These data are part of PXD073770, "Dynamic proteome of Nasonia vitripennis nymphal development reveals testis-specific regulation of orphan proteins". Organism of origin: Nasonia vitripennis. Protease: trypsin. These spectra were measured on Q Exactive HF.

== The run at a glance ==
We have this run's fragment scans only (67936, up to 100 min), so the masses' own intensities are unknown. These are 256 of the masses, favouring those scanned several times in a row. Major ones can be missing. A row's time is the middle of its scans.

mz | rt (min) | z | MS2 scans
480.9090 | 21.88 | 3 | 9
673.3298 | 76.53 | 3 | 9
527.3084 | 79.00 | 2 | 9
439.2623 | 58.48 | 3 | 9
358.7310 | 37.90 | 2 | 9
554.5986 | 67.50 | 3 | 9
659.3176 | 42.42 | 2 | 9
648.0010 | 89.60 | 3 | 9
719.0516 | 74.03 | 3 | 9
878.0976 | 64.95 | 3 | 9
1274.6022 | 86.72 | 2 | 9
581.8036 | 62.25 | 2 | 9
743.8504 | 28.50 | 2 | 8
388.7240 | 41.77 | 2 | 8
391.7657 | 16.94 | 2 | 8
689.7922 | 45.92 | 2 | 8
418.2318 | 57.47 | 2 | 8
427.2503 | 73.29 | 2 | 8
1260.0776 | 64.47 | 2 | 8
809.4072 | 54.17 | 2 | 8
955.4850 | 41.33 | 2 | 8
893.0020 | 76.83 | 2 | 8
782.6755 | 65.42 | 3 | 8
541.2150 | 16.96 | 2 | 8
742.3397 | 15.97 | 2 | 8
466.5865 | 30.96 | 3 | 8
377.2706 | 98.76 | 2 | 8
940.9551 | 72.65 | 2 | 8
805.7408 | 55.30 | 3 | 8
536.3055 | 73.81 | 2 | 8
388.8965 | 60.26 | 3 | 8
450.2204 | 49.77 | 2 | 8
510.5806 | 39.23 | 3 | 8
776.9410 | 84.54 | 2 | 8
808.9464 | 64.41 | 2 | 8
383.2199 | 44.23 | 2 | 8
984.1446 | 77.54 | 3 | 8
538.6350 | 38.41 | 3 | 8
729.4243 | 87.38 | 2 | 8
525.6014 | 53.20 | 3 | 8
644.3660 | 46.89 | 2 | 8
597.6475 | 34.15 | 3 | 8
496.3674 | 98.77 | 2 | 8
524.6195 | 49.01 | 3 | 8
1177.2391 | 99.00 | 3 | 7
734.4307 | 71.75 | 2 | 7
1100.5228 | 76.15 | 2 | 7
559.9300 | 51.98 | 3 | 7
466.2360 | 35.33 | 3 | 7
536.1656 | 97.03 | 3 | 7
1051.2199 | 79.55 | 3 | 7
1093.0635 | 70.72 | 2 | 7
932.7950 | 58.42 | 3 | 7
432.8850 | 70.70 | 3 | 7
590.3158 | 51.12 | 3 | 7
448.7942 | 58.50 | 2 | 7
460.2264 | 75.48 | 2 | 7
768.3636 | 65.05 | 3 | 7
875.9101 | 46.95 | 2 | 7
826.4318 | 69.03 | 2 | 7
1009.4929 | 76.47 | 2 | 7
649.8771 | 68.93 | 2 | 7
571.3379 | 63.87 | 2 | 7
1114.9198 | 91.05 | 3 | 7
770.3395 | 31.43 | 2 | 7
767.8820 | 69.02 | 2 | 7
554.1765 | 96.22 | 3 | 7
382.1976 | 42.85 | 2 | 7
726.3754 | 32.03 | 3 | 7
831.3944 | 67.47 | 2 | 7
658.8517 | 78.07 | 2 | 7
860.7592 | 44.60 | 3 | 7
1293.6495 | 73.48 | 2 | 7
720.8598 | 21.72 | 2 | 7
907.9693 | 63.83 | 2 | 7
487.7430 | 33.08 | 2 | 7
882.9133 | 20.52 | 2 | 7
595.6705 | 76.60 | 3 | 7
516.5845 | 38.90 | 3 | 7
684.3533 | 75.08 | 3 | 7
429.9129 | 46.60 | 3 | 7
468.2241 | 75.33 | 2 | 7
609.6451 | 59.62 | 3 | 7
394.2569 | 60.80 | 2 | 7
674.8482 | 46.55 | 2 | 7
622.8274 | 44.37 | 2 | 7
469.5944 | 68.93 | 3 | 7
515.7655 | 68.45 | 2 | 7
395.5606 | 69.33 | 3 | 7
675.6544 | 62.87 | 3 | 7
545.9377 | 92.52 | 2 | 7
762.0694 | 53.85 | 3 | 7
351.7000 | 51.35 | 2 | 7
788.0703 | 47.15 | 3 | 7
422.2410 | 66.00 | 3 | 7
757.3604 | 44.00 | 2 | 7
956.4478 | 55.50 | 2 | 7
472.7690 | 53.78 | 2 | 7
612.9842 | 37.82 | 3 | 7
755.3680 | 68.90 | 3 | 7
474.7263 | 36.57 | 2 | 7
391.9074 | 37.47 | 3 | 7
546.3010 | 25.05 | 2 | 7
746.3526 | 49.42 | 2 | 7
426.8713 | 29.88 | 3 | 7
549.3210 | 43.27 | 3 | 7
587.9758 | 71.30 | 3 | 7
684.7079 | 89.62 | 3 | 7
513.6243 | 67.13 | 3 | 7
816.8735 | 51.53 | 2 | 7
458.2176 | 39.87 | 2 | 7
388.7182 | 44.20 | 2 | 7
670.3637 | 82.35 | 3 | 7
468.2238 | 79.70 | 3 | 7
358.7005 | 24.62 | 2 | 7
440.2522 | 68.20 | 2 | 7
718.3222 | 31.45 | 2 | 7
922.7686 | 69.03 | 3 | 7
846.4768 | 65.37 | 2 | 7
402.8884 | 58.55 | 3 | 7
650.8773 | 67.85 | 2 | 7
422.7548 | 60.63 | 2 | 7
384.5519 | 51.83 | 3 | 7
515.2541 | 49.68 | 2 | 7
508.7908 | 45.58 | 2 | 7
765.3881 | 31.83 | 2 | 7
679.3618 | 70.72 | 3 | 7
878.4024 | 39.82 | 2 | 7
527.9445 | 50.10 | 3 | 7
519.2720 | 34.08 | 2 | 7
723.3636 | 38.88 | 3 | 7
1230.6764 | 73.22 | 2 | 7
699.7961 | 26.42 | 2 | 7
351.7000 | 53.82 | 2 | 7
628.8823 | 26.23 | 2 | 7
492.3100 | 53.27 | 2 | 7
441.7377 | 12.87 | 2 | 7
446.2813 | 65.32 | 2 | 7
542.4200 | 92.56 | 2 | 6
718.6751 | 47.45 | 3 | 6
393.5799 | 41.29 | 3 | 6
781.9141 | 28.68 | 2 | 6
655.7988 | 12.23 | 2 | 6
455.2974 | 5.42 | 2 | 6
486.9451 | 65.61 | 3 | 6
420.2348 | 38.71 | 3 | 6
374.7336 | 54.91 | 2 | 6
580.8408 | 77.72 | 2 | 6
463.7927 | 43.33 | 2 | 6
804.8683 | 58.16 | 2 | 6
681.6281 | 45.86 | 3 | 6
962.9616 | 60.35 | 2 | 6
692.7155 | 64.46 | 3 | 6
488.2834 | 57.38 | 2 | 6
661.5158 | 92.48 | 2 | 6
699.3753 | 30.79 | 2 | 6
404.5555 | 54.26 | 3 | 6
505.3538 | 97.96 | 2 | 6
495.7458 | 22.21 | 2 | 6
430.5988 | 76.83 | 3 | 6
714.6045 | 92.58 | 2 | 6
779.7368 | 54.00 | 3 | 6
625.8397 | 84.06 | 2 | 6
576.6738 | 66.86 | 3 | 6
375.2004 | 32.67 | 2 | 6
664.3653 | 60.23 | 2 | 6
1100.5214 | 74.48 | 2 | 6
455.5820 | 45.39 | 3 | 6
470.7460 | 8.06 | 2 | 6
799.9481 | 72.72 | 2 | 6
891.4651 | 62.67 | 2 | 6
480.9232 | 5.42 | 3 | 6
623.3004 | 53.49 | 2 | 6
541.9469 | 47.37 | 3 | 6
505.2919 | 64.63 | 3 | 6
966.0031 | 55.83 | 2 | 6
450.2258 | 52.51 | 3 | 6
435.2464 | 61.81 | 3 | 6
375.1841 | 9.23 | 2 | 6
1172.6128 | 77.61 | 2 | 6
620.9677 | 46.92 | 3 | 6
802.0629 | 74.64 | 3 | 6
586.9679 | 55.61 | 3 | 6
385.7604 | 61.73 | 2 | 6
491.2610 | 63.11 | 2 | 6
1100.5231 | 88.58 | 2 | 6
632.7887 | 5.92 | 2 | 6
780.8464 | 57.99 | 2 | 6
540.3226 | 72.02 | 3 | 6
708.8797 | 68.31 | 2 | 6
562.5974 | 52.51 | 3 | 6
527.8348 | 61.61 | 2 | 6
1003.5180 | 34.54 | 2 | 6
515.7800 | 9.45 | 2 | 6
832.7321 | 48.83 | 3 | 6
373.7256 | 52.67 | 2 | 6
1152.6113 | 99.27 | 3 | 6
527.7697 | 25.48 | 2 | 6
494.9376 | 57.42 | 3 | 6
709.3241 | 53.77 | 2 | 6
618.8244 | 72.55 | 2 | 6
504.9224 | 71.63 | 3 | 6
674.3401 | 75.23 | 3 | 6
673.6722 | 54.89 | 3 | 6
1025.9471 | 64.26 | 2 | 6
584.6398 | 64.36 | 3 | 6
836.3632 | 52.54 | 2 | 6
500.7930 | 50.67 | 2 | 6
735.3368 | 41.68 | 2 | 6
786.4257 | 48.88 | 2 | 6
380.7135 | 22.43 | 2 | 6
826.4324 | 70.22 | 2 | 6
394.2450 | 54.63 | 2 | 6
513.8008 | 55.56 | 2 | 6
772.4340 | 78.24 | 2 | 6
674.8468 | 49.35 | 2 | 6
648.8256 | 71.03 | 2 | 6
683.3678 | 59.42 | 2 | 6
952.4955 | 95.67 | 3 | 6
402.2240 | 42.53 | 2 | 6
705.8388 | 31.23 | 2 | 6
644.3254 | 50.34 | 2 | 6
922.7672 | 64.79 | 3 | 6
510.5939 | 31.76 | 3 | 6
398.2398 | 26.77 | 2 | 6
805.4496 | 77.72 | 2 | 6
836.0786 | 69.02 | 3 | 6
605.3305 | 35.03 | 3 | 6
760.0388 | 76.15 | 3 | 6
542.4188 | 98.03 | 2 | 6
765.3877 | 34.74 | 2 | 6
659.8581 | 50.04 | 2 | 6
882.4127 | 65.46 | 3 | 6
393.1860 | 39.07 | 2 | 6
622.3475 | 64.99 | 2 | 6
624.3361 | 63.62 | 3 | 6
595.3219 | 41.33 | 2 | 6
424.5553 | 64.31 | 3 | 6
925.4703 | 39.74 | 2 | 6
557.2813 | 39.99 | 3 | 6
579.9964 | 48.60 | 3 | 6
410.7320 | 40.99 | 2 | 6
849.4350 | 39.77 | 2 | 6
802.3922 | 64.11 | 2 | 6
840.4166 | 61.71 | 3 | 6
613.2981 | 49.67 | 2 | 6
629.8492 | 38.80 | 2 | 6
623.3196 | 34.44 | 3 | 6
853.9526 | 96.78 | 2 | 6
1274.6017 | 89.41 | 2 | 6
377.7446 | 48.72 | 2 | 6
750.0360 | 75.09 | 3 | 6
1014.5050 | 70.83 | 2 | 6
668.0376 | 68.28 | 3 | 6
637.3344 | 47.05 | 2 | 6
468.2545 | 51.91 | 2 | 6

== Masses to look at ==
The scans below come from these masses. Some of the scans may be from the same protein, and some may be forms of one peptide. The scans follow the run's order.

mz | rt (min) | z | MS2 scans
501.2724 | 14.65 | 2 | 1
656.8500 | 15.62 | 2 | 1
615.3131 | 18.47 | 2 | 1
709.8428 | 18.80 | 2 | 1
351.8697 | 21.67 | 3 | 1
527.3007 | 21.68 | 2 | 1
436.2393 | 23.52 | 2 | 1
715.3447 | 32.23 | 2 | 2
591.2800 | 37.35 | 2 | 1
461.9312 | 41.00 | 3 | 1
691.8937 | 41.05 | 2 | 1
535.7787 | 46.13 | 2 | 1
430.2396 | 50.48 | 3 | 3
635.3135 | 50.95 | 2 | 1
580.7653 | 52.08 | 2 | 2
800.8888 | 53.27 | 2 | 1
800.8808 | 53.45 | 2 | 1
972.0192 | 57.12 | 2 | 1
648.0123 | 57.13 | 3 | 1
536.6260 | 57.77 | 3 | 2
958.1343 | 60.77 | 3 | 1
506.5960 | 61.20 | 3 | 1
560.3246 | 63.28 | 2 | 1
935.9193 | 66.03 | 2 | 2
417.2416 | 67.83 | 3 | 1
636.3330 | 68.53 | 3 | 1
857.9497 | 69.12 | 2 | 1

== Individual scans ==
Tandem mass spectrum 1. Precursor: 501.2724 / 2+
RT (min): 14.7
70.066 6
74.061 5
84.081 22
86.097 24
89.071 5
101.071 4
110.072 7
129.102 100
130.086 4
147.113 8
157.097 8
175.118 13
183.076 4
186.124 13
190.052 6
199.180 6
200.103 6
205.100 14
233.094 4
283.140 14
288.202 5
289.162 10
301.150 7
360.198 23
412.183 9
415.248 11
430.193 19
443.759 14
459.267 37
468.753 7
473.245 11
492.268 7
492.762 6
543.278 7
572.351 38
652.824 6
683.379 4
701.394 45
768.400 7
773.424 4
Ion assignments: imm(K-NH3) = 84.08, imm(L/I) = 86.10, y1 = 175.12, int. GK = 186.12, b3-H2O = 283.14, y3 = 289.16, b3 = 301.15, y4 = 360.20, b4-H2O = 412.18, y8(2+) = 415.25, b4 = 430.19, y9(2+) = 443.76, y5 = 459.27, precursor-H2O(2+) = 492.27, precursor-NH3(2+) = 492.76, b5 = 543.28, y6 = 572.35, y7-H2O = 683.38, y7 = 701.39
Sequences that fit: {"DGKEIVAGGR": 0.99}
Protein: Obscurin (A0A7M7QAM3)

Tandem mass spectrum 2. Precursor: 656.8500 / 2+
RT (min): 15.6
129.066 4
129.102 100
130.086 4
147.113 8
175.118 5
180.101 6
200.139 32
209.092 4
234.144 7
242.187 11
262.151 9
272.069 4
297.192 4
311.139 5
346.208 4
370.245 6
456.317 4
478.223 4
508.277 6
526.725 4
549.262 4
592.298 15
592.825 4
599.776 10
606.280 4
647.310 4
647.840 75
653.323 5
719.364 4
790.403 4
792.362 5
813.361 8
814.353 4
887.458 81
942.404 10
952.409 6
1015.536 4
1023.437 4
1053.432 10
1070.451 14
Ion assignments: y1 = 175.12, b2-H2O = 209.09, y2 = 262.15, int. PAK = 297.19, y4 = 478.22, y9(2+) = 508.28, y5 = 606.28, precursor-H2O(2+) = 647.84, y6 = 719.36, y7 = 790.40, y8 = 887.46, y9 = 1015.54
Sequences that fit: {"EPAKPALQSESR": 0.90}
Protein: Obscurin (A0A7M7QAM3)

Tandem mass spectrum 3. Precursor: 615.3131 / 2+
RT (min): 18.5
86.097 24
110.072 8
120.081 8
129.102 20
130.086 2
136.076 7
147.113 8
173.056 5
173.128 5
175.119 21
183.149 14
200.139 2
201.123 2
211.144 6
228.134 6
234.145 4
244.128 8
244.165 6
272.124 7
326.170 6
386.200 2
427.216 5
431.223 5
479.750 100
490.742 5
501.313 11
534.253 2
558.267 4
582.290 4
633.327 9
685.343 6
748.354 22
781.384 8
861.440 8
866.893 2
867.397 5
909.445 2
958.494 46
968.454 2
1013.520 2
Ion assignments: imm(L/I) = 86.10, b2 = 173.06, y1 = 175.12, int. PI-CO = 183.15, int. PI = 211.14, a3 = 244.13, b3 = 272.12, int. PID = 326.17, y7(2+) = 431.22, y8(2+) = 479.75, y5 = 633.33, y6 = 748.35, y7 = 861.44, y8 = 958.49
Sequences that fit: {"DGVPIDSKNER": 0.90}
Protein: Obscurin (A0A7M7QAM3)

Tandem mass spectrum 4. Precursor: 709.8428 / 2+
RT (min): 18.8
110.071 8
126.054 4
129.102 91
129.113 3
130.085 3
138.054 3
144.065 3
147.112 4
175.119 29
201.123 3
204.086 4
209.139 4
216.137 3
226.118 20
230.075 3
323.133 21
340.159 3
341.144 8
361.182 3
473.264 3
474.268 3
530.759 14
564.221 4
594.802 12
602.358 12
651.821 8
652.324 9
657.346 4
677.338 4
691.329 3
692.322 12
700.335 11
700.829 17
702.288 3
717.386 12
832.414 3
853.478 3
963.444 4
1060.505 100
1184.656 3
Ion assignments: imm(R) = 129.11, y1 = 175.12, b2 = 230.08, b3-H2O = 340.16, b3-NH3 = 341.14, y3 = 361.18, y4 = 474.27, y9(2+) = 530.76, y10(2+) = 594.80, y5 = 602.36, y11(2+) = 651.82, y11(2+) isotope = 652.32, precursor-H2O(2+) = 700.34, precursor-NH3(2+) = 700.83, y6 = 717.39, y7 = 832.41, y8 = 963.44, y9 = 1060.51
Sequences that fit: {"DNKPMDDKLADR via the M+1 peak": 0.99}
Protein: Obscurin (A0A7M7QAM3)

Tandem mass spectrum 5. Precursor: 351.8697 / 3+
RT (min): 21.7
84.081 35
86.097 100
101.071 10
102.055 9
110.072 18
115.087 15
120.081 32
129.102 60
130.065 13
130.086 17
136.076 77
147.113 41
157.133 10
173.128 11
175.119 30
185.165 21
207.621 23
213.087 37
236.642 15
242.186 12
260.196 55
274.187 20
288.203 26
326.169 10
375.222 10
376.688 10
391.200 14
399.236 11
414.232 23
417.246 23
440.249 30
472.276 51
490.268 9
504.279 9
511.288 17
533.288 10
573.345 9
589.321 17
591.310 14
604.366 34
Ion assignments: imm(K-NH3) = 84.08, imm(L/I) = 86.10, y1-H2O = 129.10, y1-NH3 = 130.09, y1 = 147.11, b4(2+) = 207.62, y4(2+) = 236.64, b2 = 242.19, y2 = 260.20, int. PDL = 326.17, y3 = 375.22, b4 = 414.23, y4 = 472.28, b5 = 511.29
Sequences that fit: {"IKGDPAPDLK": 0.99}
Protein: Obscurin (A0A7M7QAM3)

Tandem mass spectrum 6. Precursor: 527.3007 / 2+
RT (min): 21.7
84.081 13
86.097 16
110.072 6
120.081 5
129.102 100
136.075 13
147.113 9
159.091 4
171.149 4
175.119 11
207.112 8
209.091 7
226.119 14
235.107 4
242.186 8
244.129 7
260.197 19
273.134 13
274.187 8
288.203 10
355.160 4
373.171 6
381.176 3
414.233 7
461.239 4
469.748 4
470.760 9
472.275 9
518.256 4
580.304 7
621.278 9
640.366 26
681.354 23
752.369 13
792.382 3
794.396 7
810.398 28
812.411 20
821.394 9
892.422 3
The same neutral mass as scan 5, at another charge and at about the same time. The peaks in common include that scan's b2, b4, y1, y2 and y4.
Ion assignments: imm(K-NH3) = 84.08, imm(L/I) = 86.10, y1-H2O = 129.10, y1 = 147.11, b2 = 242.19, y2 = 260.20, int. DPAP = 381.18, b4 = 414.23, y9(2+) = 470.76, y4 = 472.28, y6 = 640.37, b8 = 794.40, y8 = 812.41
Sequences that fit: {"IKGDPAPDLK": 0.99}
Protein: Obscurin (A0A7M7QAM3)

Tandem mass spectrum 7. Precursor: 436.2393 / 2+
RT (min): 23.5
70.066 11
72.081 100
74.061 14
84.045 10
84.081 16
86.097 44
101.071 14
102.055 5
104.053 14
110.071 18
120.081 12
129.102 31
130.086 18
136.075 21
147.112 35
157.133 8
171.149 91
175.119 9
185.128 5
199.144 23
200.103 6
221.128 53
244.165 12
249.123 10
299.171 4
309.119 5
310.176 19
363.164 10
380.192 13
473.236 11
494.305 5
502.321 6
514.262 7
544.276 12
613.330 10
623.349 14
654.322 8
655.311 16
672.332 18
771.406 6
Ion assignments: imm(V) = 72.08, imm(Q-NH3) = 84.05, imm(K-NH3) = 84.08, imm(Q) = 101.07, y1-H2O = 129.10, y1-NH3 = 130.09, imm(Y) = 136.08, y1 = 147.11, a2 = 171.15, b2 = 199.14, int. QA = 200.10, int. VQA = 299.17, y2 = 310.18, int. QAY = 363.16, y3 = 473.24, y4 = 544.28, y5-NH3 = 655.31, y5 = 672.33, y6 = 771.41
Sequences that fit: {"VVQAYYK via the M+1 peak": 0.90, "TFELHPK": 0.05}
The fragments do not clearly separate these candidates.
Protein: Membrane metallo-endopeptidase-like 1 (A0A7M7H6E2)

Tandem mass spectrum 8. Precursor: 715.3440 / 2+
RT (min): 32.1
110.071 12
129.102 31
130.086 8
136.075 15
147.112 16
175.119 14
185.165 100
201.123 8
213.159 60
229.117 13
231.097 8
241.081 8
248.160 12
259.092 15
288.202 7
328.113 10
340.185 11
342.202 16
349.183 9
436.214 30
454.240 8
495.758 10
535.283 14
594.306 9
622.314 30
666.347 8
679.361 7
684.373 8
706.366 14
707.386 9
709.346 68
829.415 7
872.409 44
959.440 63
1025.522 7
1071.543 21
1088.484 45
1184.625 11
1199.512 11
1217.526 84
Ion assignments: imm(Y) = 136.08, y1 = 175.12, a2 = 185.17, int. VE-CO = 201.12, b2 = 213.16, int. VE = 229.12, int. EE-CO = 231.10, int. EE-H2O = 241.08, int. EE = 259.09, b3 = 342.20, y3 = 349.18, y4 = 436.21, y5 = 535.28, y6 = 622.31, y7 = 709.35, y8 = 872.41, y9 = 959.44, y10 = 1088.48, y11-H2O = 1199.51, y11 = 1217.53
Sequences that fit: {"LVEESYSSVSSSR": 0.99}
Protein: Obscurin (A0A7M7QAM3)

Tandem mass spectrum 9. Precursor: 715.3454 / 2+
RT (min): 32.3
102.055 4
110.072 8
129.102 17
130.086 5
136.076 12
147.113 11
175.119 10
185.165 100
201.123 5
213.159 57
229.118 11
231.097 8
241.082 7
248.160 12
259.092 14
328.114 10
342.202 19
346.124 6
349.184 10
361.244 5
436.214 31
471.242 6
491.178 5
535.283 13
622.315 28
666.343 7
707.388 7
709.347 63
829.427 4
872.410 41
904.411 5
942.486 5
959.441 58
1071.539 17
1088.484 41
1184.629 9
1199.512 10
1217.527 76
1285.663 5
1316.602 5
Same precursor as scan 8 and at about the same time. Shared peaks include that scan's y4, y5, y6, y7, y8, y9, y10 and y11.
Ion assignments: imm(E) = 102.06, imm(Y) = 136.08, y1 = 175.12, a2 = 185.17, int. VE-CO = 201.12, b2 = 213.16, int. VE = 229.12, int. EE-CO = 231.10, int. EE-H2O = 241.08, int. EE = 259.09, int. EES-H2O = 328.11, b3 = 342.20, int. EES = 346.12, y3 = 349.18, y4 = 436.21, b4 = 471.24, y5 = 535.28, y6 = 622.32, y7 = 709.35, y8 = 872.41, y9 = 959.44, y10 = 1088.48, y11-H2O = 1199.51, y11 = 1217.53, y12 = 1316.60
Sequences that fit: {"LVEESYSSVSSSR": 0.99}
Protein: Obscurin (A0A7M7QAM3)

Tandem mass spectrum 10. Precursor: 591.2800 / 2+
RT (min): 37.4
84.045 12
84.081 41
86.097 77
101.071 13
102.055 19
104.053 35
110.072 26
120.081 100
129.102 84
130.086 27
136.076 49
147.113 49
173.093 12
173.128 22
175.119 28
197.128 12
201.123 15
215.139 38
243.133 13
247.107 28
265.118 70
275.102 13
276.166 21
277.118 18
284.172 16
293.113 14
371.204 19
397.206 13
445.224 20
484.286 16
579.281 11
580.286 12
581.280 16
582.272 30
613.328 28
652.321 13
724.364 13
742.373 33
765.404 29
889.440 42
Ion assignments: imm(E-H2O) = 84.05, imm(K-NH3) = 84.08, imm(L/I) = 86.10, a1 = 102.06, imm(H) = 110.07, imm(F) = 120.08, y1-H2O = 129.10, y1-NH3 = 130.09, imm(Y) = 136.08, y1 = 147.11, int. LS-CO = 173.13, int. LS = 201.12, int. EL-CO = 215.14, int. EL = 243.13, a2 = 265.12, b2-H2O = 275.10, int. FE = 277.12, y2 = 284.17, b2 = 293.11, y3 = 371.20, y7(2+) = 445.22, y4 = 484.29, precursor-H2O(2+) = 582.27, y5 = 613.33, y6-H2O = 724.36, y6 = 742.37, y7 = 889.44
Sequences that fit: {"EYFEELSHK": 0.99}
Protein: Obscurin (A0A7M7QAM3)

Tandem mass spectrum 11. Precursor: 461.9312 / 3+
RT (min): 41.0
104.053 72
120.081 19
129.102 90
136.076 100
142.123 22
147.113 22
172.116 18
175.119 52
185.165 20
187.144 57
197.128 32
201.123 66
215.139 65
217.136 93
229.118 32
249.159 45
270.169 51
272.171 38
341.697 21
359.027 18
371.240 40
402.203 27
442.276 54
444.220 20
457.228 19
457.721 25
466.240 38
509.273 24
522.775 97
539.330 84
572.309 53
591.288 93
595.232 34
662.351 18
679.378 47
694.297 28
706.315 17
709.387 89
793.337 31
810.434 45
Ion assignments: imm(Y) = 136.08, y1 = 175.12, a2 = 249.16, y5(2+) = 270.17, y2 = 272.17, y3 = 371.24, y4 = 442.28, y5 = 539.33
Sequences that fit: {"YLKPLDNPAVPR via the M+1 peak": 0.85, "something else": 0.15}
Protein: Obscurin (A0A7M7QAM3)

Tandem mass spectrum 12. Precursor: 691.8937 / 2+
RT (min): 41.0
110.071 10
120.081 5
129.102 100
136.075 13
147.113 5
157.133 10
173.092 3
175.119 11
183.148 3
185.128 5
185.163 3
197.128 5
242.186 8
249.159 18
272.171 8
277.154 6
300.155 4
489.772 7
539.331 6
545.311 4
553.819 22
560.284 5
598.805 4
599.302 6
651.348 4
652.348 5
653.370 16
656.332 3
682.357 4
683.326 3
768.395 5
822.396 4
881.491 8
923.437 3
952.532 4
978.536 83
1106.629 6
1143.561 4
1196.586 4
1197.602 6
Ion assignments: imm(Y) = 136.08, y1 = 175.12, int. VP = 197.13, int. LK = 242.19, a2 = 249.16, y2 = 272.17, b2 = 277.15, y9(2+) = 489.77, y5 = 539.33, y10-NH3(2+) = 545.31, y10(2+) = 553.82, y6 = 653.37, y7 = 768.40, y8 = 881.49, y9 = 978.54, y10 = 1106.63
Sequences that fit: {"YLKPLDNPAVPR": 0.99}
Protein: Obscurin (A0A7M7QAM3)

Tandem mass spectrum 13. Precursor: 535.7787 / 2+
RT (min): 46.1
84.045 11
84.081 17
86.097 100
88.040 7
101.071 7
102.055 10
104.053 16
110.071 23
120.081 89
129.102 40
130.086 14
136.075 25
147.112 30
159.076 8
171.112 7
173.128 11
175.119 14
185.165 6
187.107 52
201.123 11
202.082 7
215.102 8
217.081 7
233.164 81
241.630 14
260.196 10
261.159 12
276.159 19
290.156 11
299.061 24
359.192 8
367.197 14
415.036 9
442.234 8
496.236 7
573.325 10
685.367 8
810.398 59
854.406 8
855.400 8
Ion assignments: imm(E-H2O) = 84.05, imm(K-NH3) = 84.08, imm(L/I) = 86.10, imm(E) = 102.06, imm(F) = 120.08, y1-H2O = 129.10, y1-NH3 = 130.09, imm(Y) = 136.08, y1 = 147.11, int. IS-CO = 173.13, int. IS = 201.12, int. SN = 202.08, a2 = 233.16, b2 = 261.16, y3 = 367.20, y4 = 496.24, y7 = 810.40
Sequences that fit: {"FISNIEGYK": 0.99}
Protein: Obscurin (A0A7M7QAM3)

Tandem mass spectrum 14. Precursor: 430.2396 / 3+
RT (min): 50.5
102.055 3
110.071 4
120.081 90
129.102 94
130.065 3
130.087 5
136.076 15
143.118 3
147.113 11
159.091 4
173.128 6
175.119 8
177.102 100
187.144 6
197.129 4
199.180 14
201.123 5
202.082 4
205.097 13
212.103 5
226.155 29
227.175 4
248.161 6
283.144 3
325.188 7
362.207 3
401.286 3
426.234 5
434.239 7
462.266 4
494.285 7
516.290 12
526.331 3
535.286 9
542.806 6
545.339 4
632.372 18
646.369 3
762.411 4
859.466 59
Ion assignments: imm(F) = 120.08, y1-H2O = 129.10, y1-NH3 = 130.09, y1 = 147.11, imm(W) = 159.09, a2 = 177.10, b2 = 205.10, int. PN = 212.10, int. PK = 226.16, y2 = 248.16, int. PNI = 325.19, y9(3+) = 362.21, int. PNIT = 426.23, y3 = 434.24, y8(2+) = 494.29, y4 = 535.29, y9(2+) = 542.81, y6 = 762.41, y7 = 859.47
Sequences that fit: {"GFPKPNITWTK": 0.99}
Protein: Obscurin (A0A7M7QAM3)

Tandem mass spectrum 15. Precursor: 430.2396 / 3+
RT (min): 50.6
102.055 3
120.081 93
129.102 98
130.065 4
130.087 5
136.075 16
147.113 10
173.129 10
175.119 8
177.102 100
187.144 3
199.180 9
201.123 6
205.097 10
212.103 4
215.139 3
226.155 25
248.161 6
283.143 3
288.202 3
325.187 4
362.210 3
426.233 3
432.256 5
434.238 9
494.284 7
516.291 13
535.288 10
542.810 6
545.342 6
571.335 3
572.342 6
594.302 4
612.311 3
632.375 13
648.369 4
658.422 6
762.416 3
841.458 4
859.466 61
Same precursor as scan 14 and at about the same time. Recurring here: that scan's y2, y3, y4, y6, y7, y8(2+), y9(2+) and y9(3+).
Ion assignments: imm(F) = 120.08, y1-H2O = 129.10, y1-NH3 = 130.09, y1 = 147.11, a2 = 177.10, int. IT-CO = 187.14, b2 = 205.10, int. PN = 212.10, int. IT = 215.14, int. PK = 226.16, y2 = 248.16, int. PNI = 325.19, y9(3+) = 362.21, int. PNIT = 426.23, y3 = 434.24, y8(2+) = 494.28, y4 = 535.29, y9(2+) = 542.81, int. PNITW = 612.31, y5 = 648.37, y6 = 762.42, y7-H2O = 841.46, y7 = 859.47
Sequences that fit: {"GFPKPNITWTK": 0.99}
Protein: Obscurin (A0A7M7QAM3)

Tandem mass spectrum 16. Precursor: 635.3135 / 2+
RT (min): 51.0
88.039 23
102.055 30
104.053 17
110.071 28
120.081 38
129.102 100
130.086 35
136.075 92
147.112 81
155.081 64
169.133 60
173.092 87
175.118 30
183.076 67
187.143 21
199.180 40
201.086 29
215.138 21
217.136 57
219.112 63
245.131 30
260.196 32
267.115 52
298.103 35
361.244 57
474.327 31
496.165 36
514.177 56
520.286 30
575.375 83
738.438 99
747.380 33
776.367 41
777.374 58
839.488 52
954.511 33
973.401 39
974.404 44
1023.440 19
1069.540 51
Ion assignments: imm(D) = 88.04, a1 = 102.06, y1-H2O = 129.10, y1-NH3 = 130.09, imm(Y) = 136.08, y1 = 147.11, a2 = 173.09, b2-H2O = 183.08, int. TL-CO = 187.14, b2 = 201.09, int. TL = 215.14, y2 = 260.20, b3-H2O = 298.10, y3 = 361.24, y4 = 474.33, b5-H2O = 514.18, y5 = 575.38, y6 = 738.44, y7 = 839.49, y8 = 954.51, y9 = 1069.54
Sequences that fit: {"EADDTYTLTIK": 0.99}
Protein: Obscurin (A0A7M7QAM3)

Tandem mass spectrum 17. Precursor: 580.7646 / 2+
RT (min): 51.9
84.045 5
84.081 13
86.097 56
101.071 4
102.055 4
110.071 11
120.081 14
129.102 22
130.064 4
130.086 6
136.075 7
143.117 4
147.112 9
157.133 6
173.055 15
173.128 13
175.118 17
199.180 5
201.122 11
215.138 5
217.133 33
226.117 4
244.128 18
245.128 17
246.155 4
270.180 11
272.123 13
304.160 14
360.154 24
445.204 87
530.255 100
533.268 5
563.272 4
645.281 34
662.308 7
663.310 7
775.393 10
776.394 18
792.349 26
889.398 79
Ion assignments: imm(E-H2O) = 84.05, imm(E) = 102.06, imm(F) = 120.08, b2 = 173.06, y1 = 175.12, int. PF-CO = 217.13, a3 = 244.13, int. PF = 245.13, b3 = 272.12, y2 = 304.16, int. PFD = 360.15, y7(2+) = 445.20, y4 = 530.26, y5 = 645.28, y6 = 792.35, y7 = 889.40
Sequences that fit: {"DGVPFDPEER": 0.99}
Protein: Obscurin (A0A7M7QAM3)
Probably mixed in: VGIILETGEAR/2 at m/z 579.33, with y2 = 246.16, b3 = 270.18, y5 = 533.27, y6 = 662.31, y7 = 775.39

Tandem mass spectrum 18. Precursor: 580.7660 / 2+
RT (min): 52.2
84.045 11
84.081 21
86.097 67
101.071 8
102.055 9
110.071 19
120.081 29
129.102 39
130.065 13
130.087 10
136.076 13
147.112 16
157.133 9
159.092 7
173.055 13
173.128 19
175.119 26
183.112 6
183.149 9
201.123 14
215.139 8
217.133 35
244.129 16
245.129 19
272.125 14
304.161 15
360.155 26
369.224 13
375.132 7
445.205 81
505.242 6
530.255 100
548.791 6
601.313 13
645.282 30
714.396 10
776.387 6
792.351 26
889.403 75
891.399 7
The same precursor as scan 17 and at about the same time. Recurring here: that scan's b3, y1, y2, y4, y5, y6, y7 and y7(2+).
Ion assignments: imm(E-H2O) = 84.05, imm(E) = 102.06, imm(F) = 120.08, b2 = 173.06, y1 = 175.12, int. PF-CO = 217.13, a3 = 244.13, int. PF = 245.13, b3 = 272.13, y2 = 304.16, int. PFD = 360.16, y7(2+) = 445.21, y4 = 530.26, y5 = 645.28, y6 = 792.35, y7 = 889.40
Sequences that fit: {"DGVPFDPEER": 0.99}
Protein: Obscurin (A0A7M7QAM3)

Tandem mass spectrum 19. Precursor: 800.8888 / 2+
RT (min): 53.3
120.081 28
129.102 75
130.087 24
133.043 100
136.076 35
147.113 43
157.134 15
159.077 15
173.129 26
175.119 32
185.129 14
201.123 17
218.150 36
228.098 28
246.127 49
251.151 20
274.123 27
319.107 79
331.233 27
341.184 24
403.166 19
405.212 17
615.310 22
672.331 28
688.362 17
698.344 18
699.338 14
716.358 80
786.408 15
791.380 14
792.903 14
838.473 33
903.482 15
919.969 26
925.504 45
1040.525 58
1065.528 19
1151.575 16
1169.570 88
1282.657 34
Ion assignments: y1-H2O = 129.10, y1-NH3 = 130.09, imm(C(cam)) = 133.04, imm(Y) = 136.08, y1 = 147.11, int. IA-CO = 157.13, b2 = 159.08, int. IA = 185.13, y2-NH3 = 201.12, y2 = 218.15, int. C(+57.02)L-CO = 246.13, int. C(+57.02)L = 274.12, b3 = 319.11, y3 = 331.23, int. C(+57.02)LE = 403.17, y8 = 838.47, y9 = 925.50, y10 = 1040.53, y11 = 1169.57, y12 = 1282.66
Sequences that fit: {"SAC(+57.02)LEDSGSYSIIAK": 0.90}
Protein: Obscurin (A0A7M7QAM3)

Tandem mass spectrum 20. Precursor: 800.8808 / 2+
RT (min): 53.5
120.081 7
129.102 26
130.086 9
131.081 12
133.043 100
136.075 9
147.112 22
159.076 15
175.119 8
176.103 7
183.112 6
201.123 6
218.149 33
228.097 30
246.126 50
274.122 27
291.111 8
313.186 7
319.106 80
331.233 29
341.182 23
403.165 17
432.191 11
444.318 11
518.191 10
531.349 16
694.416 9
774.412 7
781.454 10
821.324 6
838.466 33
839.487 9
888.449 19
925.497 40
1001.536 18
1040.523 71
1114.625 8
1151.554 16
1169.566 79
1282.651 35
Same precursor as scan 19 and at about the same time. The peaks in common include scan 19's y1, y2, y3, y8, y9, y10, y11 and y12.
Ion assignments: y1-H2O = 129.10, y1-NH3 = 130.09, a2 = 131.08, imm(C(cam)) = 133.04, imm(Y) = 136.08, y1 = 147.11, b2 = 159.08, y2-NH3 = 201.12, y2 = 218.15, int. C(+57.02)L-CO = 246.13, int. C(+57.02)L = 274.12, a3 = 291.11, b3 = 319.11, y3 = 331.23, int. C(+57.02)LE = 403.17, b4 = 432.19, y4 = 444.32, int. C(+57.02)LED = 518.19, y5 = 531.35, y6 = 694.42, y8 = 838.47, y9 = 925.50, y10 = 1040.52, y11-H2O = 1151.55, y11 = 1169.57, y12 = 1282.65
Sequences that fit: {"SAC(+57.02)LEDSGSYSIIAK": 0.99}
Protein: Obscurin (A0A7M7QAM3)

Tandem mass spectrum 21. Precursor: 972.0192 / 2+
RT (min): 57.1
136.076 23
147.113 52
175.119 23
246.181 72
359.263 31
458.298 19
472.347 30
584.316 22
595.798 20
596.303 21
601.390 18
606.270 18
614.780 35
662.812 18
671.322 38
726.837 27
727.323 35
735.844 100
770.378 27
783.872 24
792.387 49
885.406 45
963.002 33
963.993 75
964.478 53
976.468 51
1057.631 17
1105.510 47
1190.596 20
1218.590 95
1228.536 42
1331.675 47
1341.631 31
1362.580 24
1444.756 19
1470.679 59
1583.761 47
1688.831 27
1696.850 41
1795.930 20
Ion assignments: y1 = 147.11, y2 = 246.18, y3 = 359.26, y4 = 472.35, b5 = 584.32, y5 = 601.39, b11-NH3(2+) = 606.27, b11(2+) = 614.78, b12-NH3(2+) = 662.81, b12(2+) = 671.32, b13-H2O(2+) = 726.84, b13-NH3(2+) = 727.32, b13(2+) = 735.84, b7 = 770.38, b14-NH3(2+) = 783.87, b14(2+) = 792.39, b8 = 885.41, precursor-NH3(2+) = 963.00, y9 = 1057.63, b12 = 1341.63, b13 = 1470.68, b14 = 1583.76, b15 = 1696.85, b16 = 1795.93
Sequences that fit: {"ARNELGEDNTQIELIVK via the M+1 peak": 0.99}
Protein: Obscurin (A0A7M7QAM3)

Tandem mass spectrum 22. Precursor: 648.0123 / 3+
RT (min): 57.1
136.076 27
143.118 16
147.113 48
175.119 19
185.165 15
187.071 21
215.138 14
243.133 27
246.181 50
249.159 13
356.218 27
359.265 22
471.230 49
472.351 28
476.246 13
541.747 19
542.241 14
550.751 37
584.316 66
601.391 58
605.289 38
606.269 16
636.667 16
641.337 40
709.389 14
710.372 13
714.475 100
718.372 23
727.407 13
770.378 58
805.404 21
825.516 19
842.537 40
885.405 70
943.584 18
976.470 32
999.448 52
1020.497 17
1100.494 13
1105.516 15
Ion assignments: y1 = 147.11, int. GE = 187.07, int. EL-CO = 215.14, int. EL = 243.13, y2 = 246.18, int. IEL = 356.22, y3 = 359.27, b4 = 471.23, y4 = 472.35, b10-H2O(2+) = 541.75, b10-NH3(2+) = 542.24, b10(2+) = 550.75, b5 = 584.32, y5 = 601.39, b11-NH3(2+) = 606.27, b6 = 641.34, y6 = 714.48, b7 = 770.38, y7 = 842.54, b8 = 885.41, y8 = 943.58, b9 = 999.45, b10 = 1100.49
Sequences that fit: {"ARNELGEDNTQIELIVK": 0.99}
Protein: Obscurin (A0A7M7QAM3)
Probably mixed in: QKDELILEGNSLEDVSR/3 at m/z 649.00, with y1 = 175.12, y4 = 476.25, y5 = 605.29, y6 = 718.37, y7 = 805.40, y9 = 976.47, y10 = 1105.52

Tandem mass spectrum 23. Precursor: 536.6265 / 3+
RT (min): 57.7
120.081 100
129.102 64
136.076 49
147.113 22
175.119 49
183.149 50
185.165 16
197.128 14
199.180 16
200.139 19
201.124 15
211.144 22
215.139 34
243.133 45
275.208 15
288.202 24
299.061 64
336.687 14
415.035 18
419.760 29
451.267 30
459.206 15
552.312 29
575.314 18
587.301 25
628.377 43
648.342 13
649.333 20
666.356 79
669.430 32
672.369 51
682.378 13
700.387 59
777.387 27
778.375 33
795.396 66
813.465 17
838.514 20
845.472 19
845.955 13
Ion assignments: imm(Y) = 136.08, y1 = 175.12, int. EL-CO = 215.14, int. EL = 243.13, y2 = 288.20, y3 = 451.27, int. DTEL = 459.21, y4 = 552.31, b5 = 587.30, y5-H2O = 648.34, y5-NH3 = 649.33, y5 = 666.36, b6-H2O = 682.38, b6 = 700.39, y6-H2O = 777.39, y6-NH3 = 778.38, y6 = 795.40, b7 = 813.47
Sequences that fit: {"LKDTELLENTYLR": 0.99}
Protein: Obscurin (A0A7M7QAM3)

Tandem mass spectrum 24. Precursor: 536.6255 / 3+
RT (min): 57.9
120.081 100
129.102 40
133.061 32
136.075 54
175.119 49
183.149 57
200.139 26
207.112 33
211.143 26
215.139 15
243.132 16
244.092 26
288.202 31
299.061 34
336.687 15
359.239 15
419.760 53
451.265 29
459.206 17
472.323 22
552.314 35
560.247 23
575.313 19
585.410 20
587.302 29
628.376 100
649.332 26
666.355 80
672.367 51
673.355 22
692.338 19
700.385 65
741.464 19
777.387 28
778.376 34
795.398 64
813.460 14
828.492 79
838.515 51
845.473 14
The same precursor as scan 23 and at about the same time. Shared peaks include that scan's b5, b6, y1, y2, y3, y4, y5 and y6.
Ion assignments: imm(Y) = 136.08, y1 = 175.12, y2 = 288.20, y3 = 451.27, int. DTEL = 459.21, y4 = 552.31, b5 = 587.30, y5-NH3 = 649.33, y5 = 666.36, b6 = 700.39, y6-H2O = 777.39, y6-NH3 = 778.38, y6 = 795.40
Sequences that fit: {"LKDTELLENTYLR": 0.99}
Protein: Obscurin (A0A7M7QAM3)

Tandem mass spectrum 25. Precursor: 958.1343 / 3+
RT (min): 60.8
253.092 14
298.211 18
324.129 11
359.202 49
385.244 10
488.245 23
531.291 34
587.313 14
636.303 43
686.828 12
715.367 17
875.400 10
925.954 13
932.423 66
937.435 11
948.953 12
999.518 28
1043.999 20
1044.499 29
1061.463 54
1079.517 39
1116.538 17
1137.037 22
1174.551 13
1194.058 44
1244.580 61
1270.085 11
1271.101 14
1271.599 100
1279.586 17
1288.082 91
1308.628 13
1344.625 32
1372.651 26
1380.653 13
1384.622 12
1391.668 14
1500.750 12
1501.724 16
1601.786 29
Ion assignments: b3 = 298.21, y3 = 359.20, b4 = 385.24, y4 = 488.25, y5 = 587.31, y11(2+) = 636.30, y12(2+) = 686.83, b7 = 715.37, y7 = 875.40, y8 = 932.42, y16(2+) = 937.44, b10 = 999.52, y18(2+) = 1044.00, y18(2+) isotope = 1044.50, y9 = 1061.46, b20(2+) = 1079.52, y20(2+) = 1137.04, y10 = 1174.55, y21(2+) = 1194.06, y22(2+) = 1244.58, y11 = 1271.60, y23-NH3(2+) = 1279.59, y23(2+) = 1288.08, y24(2+) = 1344.63, y12 = 1372.65, b14 = 1500.75, b15 = 1601.79
Sequences that fit: {"LALSTNDAGRPQFETPIEGC(+57.02)QVEPSR": 0.99}
Protein: Obscurin (A0A7M7QAM3)

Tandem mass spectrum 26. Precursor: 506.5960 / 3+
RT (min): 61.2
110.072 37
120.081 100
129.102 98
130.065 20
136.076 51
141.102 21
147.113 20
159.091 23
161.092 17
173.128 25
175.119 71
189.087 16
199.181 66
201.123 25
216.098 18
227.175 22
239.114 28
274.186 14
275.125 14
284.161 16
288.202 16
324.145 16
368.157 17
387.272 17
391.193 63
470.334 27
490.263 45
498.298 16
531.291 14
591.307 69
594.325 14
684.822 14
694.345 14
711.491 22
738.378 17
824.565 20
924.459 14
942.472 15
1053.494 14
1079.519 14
Ion assignments: imm(H) = 110.07, imm(F) = 120.08, imm(W) = 159.09, int. TV-CO = 173.13, y1 = 175.12, a2 = 199.18, int. TV = 201.12, b2 = 227.18, int. TH = 239.11, int. THE = 368.16, y3 = 391.19, y4 = 490.26, y5 = 591.31, b5 = 594.33, y6 = 738.38, y7 = 924.46, y8 = 1053.49
Sequences that fit: {"LLTHEWFTVTDR": 0.99}
Protein: Obscurin (A0A7M7QAM3)

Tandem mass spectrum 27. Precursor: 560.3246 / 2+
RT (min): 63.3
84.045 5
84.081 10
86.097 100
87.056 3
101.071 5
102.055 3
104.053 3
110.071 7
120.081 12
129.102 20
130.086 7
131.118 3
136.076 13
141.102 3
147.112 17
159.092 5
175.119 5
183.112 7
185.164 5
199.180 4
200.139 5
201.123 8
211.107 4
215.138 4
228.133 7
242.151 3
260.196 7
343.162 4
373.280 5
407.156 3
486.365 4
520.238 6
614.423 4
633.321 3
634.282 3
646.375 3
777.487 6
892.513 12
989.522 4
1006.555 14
Ion assignments: imm(Q-NH3) = 84.05, imm(K-NH3) = 84.08, imm(L/I) = 86.10, imm(N) = 87.06, imm(Q) = 101.07, y1-H2O = 129.10, y1-NH3 = 130.09, imm(Y) = 136.08, y1 = 147.11, a2 = 200.14, b2-NH3 = 211.11, b2 = 228.13, int. QL = 242.15, y2 = 260.20, b3 = 343.16, y3 = 373.28, int. DYQ = 407.16, y4 = 486.37, int. DYQL = 520.24, y5 = 614.42, b5 = 634.28, y6 = 777.49, y7 = 892.51, y8-NH3 = 989.52, y8 = 1006.56
Sequences that fit: {"INDYQLLLK": 0.99}
Protein: Obscurin (A0A7M7QAM3)

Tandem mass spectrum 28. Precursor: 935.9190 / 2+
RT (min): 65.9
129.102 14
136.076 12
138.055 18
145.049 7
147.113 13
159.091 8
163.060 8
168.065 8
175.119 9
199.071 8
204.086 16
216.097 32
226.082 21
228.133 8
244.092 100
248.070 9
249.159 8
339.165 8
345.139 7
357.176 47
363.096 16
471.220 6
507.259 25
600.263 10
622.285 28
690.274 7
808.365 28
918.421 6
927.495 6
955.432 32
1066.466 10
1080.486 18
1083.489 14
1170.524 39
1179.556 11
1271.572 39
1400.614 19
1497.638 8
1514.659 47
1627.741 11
Ion assignments: y1-H2O = 129.10, y1 = 147.11, imm(W) = 159.09, a2 = 216.10, b2-H2O = 226.08, int. IN = 228.13, b2 = 244.09, b3-H2O = 339.17, int. NET = 345.14, b3 = 357.18, b4 = 471.22, y4 = 507.26, b5 = 600.26, y5 = 622.29, y6 = 808.37, y7 = 955.43, y8-NH3 = 1066.47, y8 = 1083.49, y9 = 1170.52, y10 = 1271.57, y11 = 1400.61, y12-NH3 = 1497.64, y12 = 1514.66, y13 = 1627.74
Sequences that fit: {"NEINETSQFWDC(+57.02)TVK": 0.99}
Protein: Obscurin (A0A7M7QAM3)
Probably mixed in: SC(+57.02)DVDLVTETDQMVEK/2 at m/z 934.91, with b2 = 248.07, b3 = 363.10, b6 = 690.27, y9 = 1080.49, y10 = 1179.56

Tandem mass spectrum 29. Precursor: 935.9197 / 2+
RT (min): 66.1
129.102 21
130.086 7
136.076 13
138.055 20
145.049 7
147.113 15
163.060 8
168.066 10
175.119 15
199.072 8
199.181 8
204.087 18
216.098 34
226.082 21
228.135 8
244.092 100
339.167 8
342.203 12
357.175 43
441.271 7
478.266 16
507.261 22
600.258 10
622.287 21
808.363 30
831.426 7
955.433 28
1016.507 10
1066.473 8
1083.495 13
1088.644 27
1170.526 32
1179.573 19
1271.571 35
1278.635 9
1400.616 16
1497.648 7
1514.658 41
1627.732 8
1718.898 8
The same precursor as scan 28 and at about the same time. Recurring here: that scan's y6, y7, y8, y9, y10, y11, y12 and y13.
Ion assignments: y1-H2O = 129.10, y1-NH3 = 130.09, y1 = 147.11, a2 = 216.10, b2-H2O = 226.08, int. IN = 228.14, b2 = 244.09, b3-H2O = 339.17, b3 = 357.18, y4 = 507.26, b5 = 600.26, y5 = 622.29, y6 = 808.36, y7 = 955.43, y8-NH3 = 1066.47, y8 = 1083.50, y9 = 1170.53, y10 = 1271.57, y11 = 1400.62, y12 = 1514.66, y13 = 1627.73
Sequences that fit: {"NEINETSQFWDC(+57.02)TVK": 0.99}
Protein: Obscurin (A0A7M7QAM3)

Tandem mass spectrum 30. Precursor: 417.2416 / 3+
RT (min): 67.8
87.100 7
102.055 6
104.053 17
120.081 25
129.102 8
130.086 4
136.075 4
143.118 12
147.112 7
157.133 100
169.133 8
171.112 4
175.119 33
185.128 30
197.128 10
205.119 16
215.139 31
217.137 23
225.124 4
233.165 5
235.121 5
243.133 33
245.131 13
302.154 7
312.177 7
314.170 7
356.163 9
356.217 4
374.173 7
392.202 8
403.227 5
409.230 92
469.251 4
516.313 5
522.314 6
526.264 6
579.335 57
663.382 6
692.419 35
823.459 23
Ion assignments: imm(E) = 102.06, imm(M) = 104.05, int. LG-CO = 143.12, a2 = 157.13, int. LG = 171.11, y1 = 175.12, b2 = 185.13, y3(2+) = 205.12, int. LE-CO = 215.14, int. LM-CO = 217.14, int. LE-H2O = 225.12, int. LE = 243.13, int. LM = 245.13, int. MLG = 302.15, y2 = 312.18, b3 = 314.17, int. ELM-H2O = 356.16, int. LEL = 356.22, int. ELM = 374.17, y3-NH3 = 392.20, y3 = 409.23, y4 = 522.31, y5 = 579.34, y6 = 692.42, y7 = 823.46
Sequences that fit: {"ALELMLGIPHR": 0.99}
Protein: Obscurin (A0A7M7QAM3)

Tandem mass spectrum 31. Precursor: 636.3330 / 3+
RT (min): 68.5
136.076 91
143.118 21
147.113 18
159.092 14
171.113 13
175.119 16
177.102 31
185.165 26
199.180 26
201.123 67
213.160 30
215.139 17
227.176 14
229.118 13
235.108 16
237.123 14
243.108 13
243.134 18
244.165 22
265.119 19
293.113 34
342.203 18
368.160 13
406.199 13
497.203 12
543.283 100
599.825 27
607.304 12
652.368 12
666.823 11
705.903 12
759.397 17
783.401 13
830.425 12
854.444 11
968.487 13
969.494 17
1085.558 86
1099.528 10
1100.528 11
Ion assignments: imm(Y) = 136.08, y1 = 147.11, a2 = 177.10, int. IV-CO = 185.17, int. IV = 213.16, int. EI-CO = 215.14, int. EI = 243.13, int. YE-CO = 265.12, int. YE = 293.11, int. EIV = 342.20, b3 = 368.16, int. YEI = 406.20, b4 = 497.20, y10(2+) = 543.28, y11(2+) = 599.83, y13(2+) = 705.90, b13(2+) = 759.40, y10 = 1085.56
Sequences that fit: {"GFYEIVIPDVQKQDAGK": 0.90}
Protein: Obscurin (A0A7M7QAM3)

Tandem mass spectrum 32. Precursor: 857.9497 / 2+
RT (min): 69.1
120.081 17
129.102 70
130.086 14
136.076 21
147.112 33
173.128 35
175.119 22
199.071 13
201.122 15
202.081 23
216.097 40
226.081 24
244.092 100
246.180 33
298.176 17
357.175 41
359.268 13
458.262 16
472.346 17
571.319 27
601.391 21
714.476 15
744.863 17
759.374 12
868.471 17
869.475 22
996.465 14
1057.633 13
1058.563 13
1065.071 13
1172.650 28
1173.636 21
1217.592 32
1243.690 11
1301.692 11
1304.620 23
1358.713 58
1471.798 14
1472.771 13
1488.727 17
Compared with scan 22, the neutral mass is about 227.13 Da lighter. The peaks in common include scan 22's y1, y2, y3, y4, y5 and y6.
Ion assignments: y1-H2O = 129.10, y1-NH3 = 130.09, y1 = 147.11, a2 = 216.10, b2-H2O = 226.08, b2 = 244.09, y2 = 246.18, b3 = 357.18, y3 = 359.27, y4 = 472.35, y5 = 601.39, y6 = 714.48, y10 = 1172.65, y11 = 1301.69, y12 = 1358.71, y13 = 1471.80
Sequences that fit: {"NELGEDNTQIELIVK": 0.99}
Protein: Obscurin (A0A7M7QAM3)

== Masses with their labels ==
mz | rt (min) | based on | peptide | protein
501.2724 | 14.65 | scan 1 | DGKEIVAGGR | Obscurin (A0A7M7QAM3)
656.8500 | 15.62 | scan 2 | EPAKPALQSESR | Obscurin (A0A7M7QAM3)
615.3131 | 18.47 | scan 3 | DGVPIDSKNER | Obscurin (A0A7M7QAM3)
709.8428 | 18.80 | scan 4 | DNKPMDDKLADR via the M+1 peak | Obscurin (A0A7M7QAM3)
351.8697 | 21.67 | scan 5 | IKGDPAPDLK | Obscurin (A0A7M7QAM3)
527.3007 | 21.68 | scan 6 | IKGDPAPDLK | Obscurin (A0A7M7QAM3)
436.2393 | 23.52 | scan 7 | VVQAYYK via the M+1 peak | Membrane metallo-endopeptidase-like 1 (A0A7M7H6E2)
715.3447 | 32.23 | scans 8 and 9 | LVEESYSSVSSSR | Obscurin (A0A7M7QAM3)
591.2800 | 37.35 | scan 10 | EYFEELSHK | Obscurin (A0A7M7QAM3)
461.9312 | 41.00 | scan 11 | YLKPLDNPAVPR via the M+1 peak | Obscurin (A0A7M7QAM3)
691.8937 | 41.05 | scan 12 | YLKPLDNPAVPR | Obscurin (A0A7M7QAM3)
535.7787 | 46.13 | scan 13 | FISNIEGYK | Obscurin (A0A7M7QAM3)
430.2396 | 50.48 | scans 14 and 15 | GFPKPNITWTK | Obscurin (A0A7M7QAM3)
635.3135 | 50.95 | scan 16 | EADDTYTLTIK | Obscurin (A0A7M7QAM3)
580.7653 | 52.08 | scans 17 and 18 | DGVPFDPEER | Obscurin (A0A7M7QAM3)
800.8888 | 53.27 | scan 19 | SAC(+57.02)LEDSGSYSIIAK | Obscurin (A0A7M7QAM3)
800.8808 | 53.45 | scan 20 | SAC(+57.02)LEDSGSYSIIAK | Obscurin (A0A7M7QAM3)
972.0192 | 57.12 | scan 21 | ARNELGEDNTQIELIVK via the M+1 peak | Obscurin (A0A7M7QAM3)
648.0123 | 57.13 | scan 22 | ARNELGEDNTQIELIVK | Obscurin (A0A7M7QAM3)
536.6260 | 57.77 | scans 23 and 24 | LKDTELLENTYLR | Obscurin (A0A7M7QAM3)
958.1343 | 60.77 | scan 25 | LALSTNDAGRPQFETPIEGC(+57.02)QVEPSR | Obscurin (A0A7M7QAM3)
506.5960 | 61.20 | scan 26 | LLTHEWFTVTDR | Obscurin (A0A7M7QAM3)
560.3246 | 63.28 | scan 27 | INDYQLLLK | Obscurin (A0A7M7QAM3)
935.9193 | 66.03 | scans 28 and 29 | NEINETSQFWDC(+57.02)TVK | Obscurin (A0A7M7QAM3)
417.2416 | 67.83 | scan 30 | ALELMLGIPHR | Obscurin (A0A7M7QAM3)
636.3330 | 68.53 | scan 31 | GFYEIVIPDVQKQDAGK | Obscurin (A0A7M7QAM3)
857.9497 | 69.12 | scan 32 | NELGEDNTQIELIVK | Obscurin (A0A7M7QAM3)

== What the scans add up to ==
- Scans 1, 2, 3, 4, 5, 6, 8, 9, 10, 11, 12, 13, 14, 15, 16, 17, 18, 19, 20, 21, 22, 23, 24, 25, 26, 27, 28, 29, 30, 31 and 32: 22 peptides of Obscurin (A0A7M7QAM3). These scans cover residues 1690-1701, 1779-1787, 1805-1813, 1832-1842, 1848-1856, 1865-1876, 2023-2035, 2075-2100, 2134-2145, 2212-2224, 2229-2238, 2242-2252, 2263-2279, 2327-2336, 2392-2403, 2421-2441, 2471-2487 and 2541-2581 of its 5796 residues.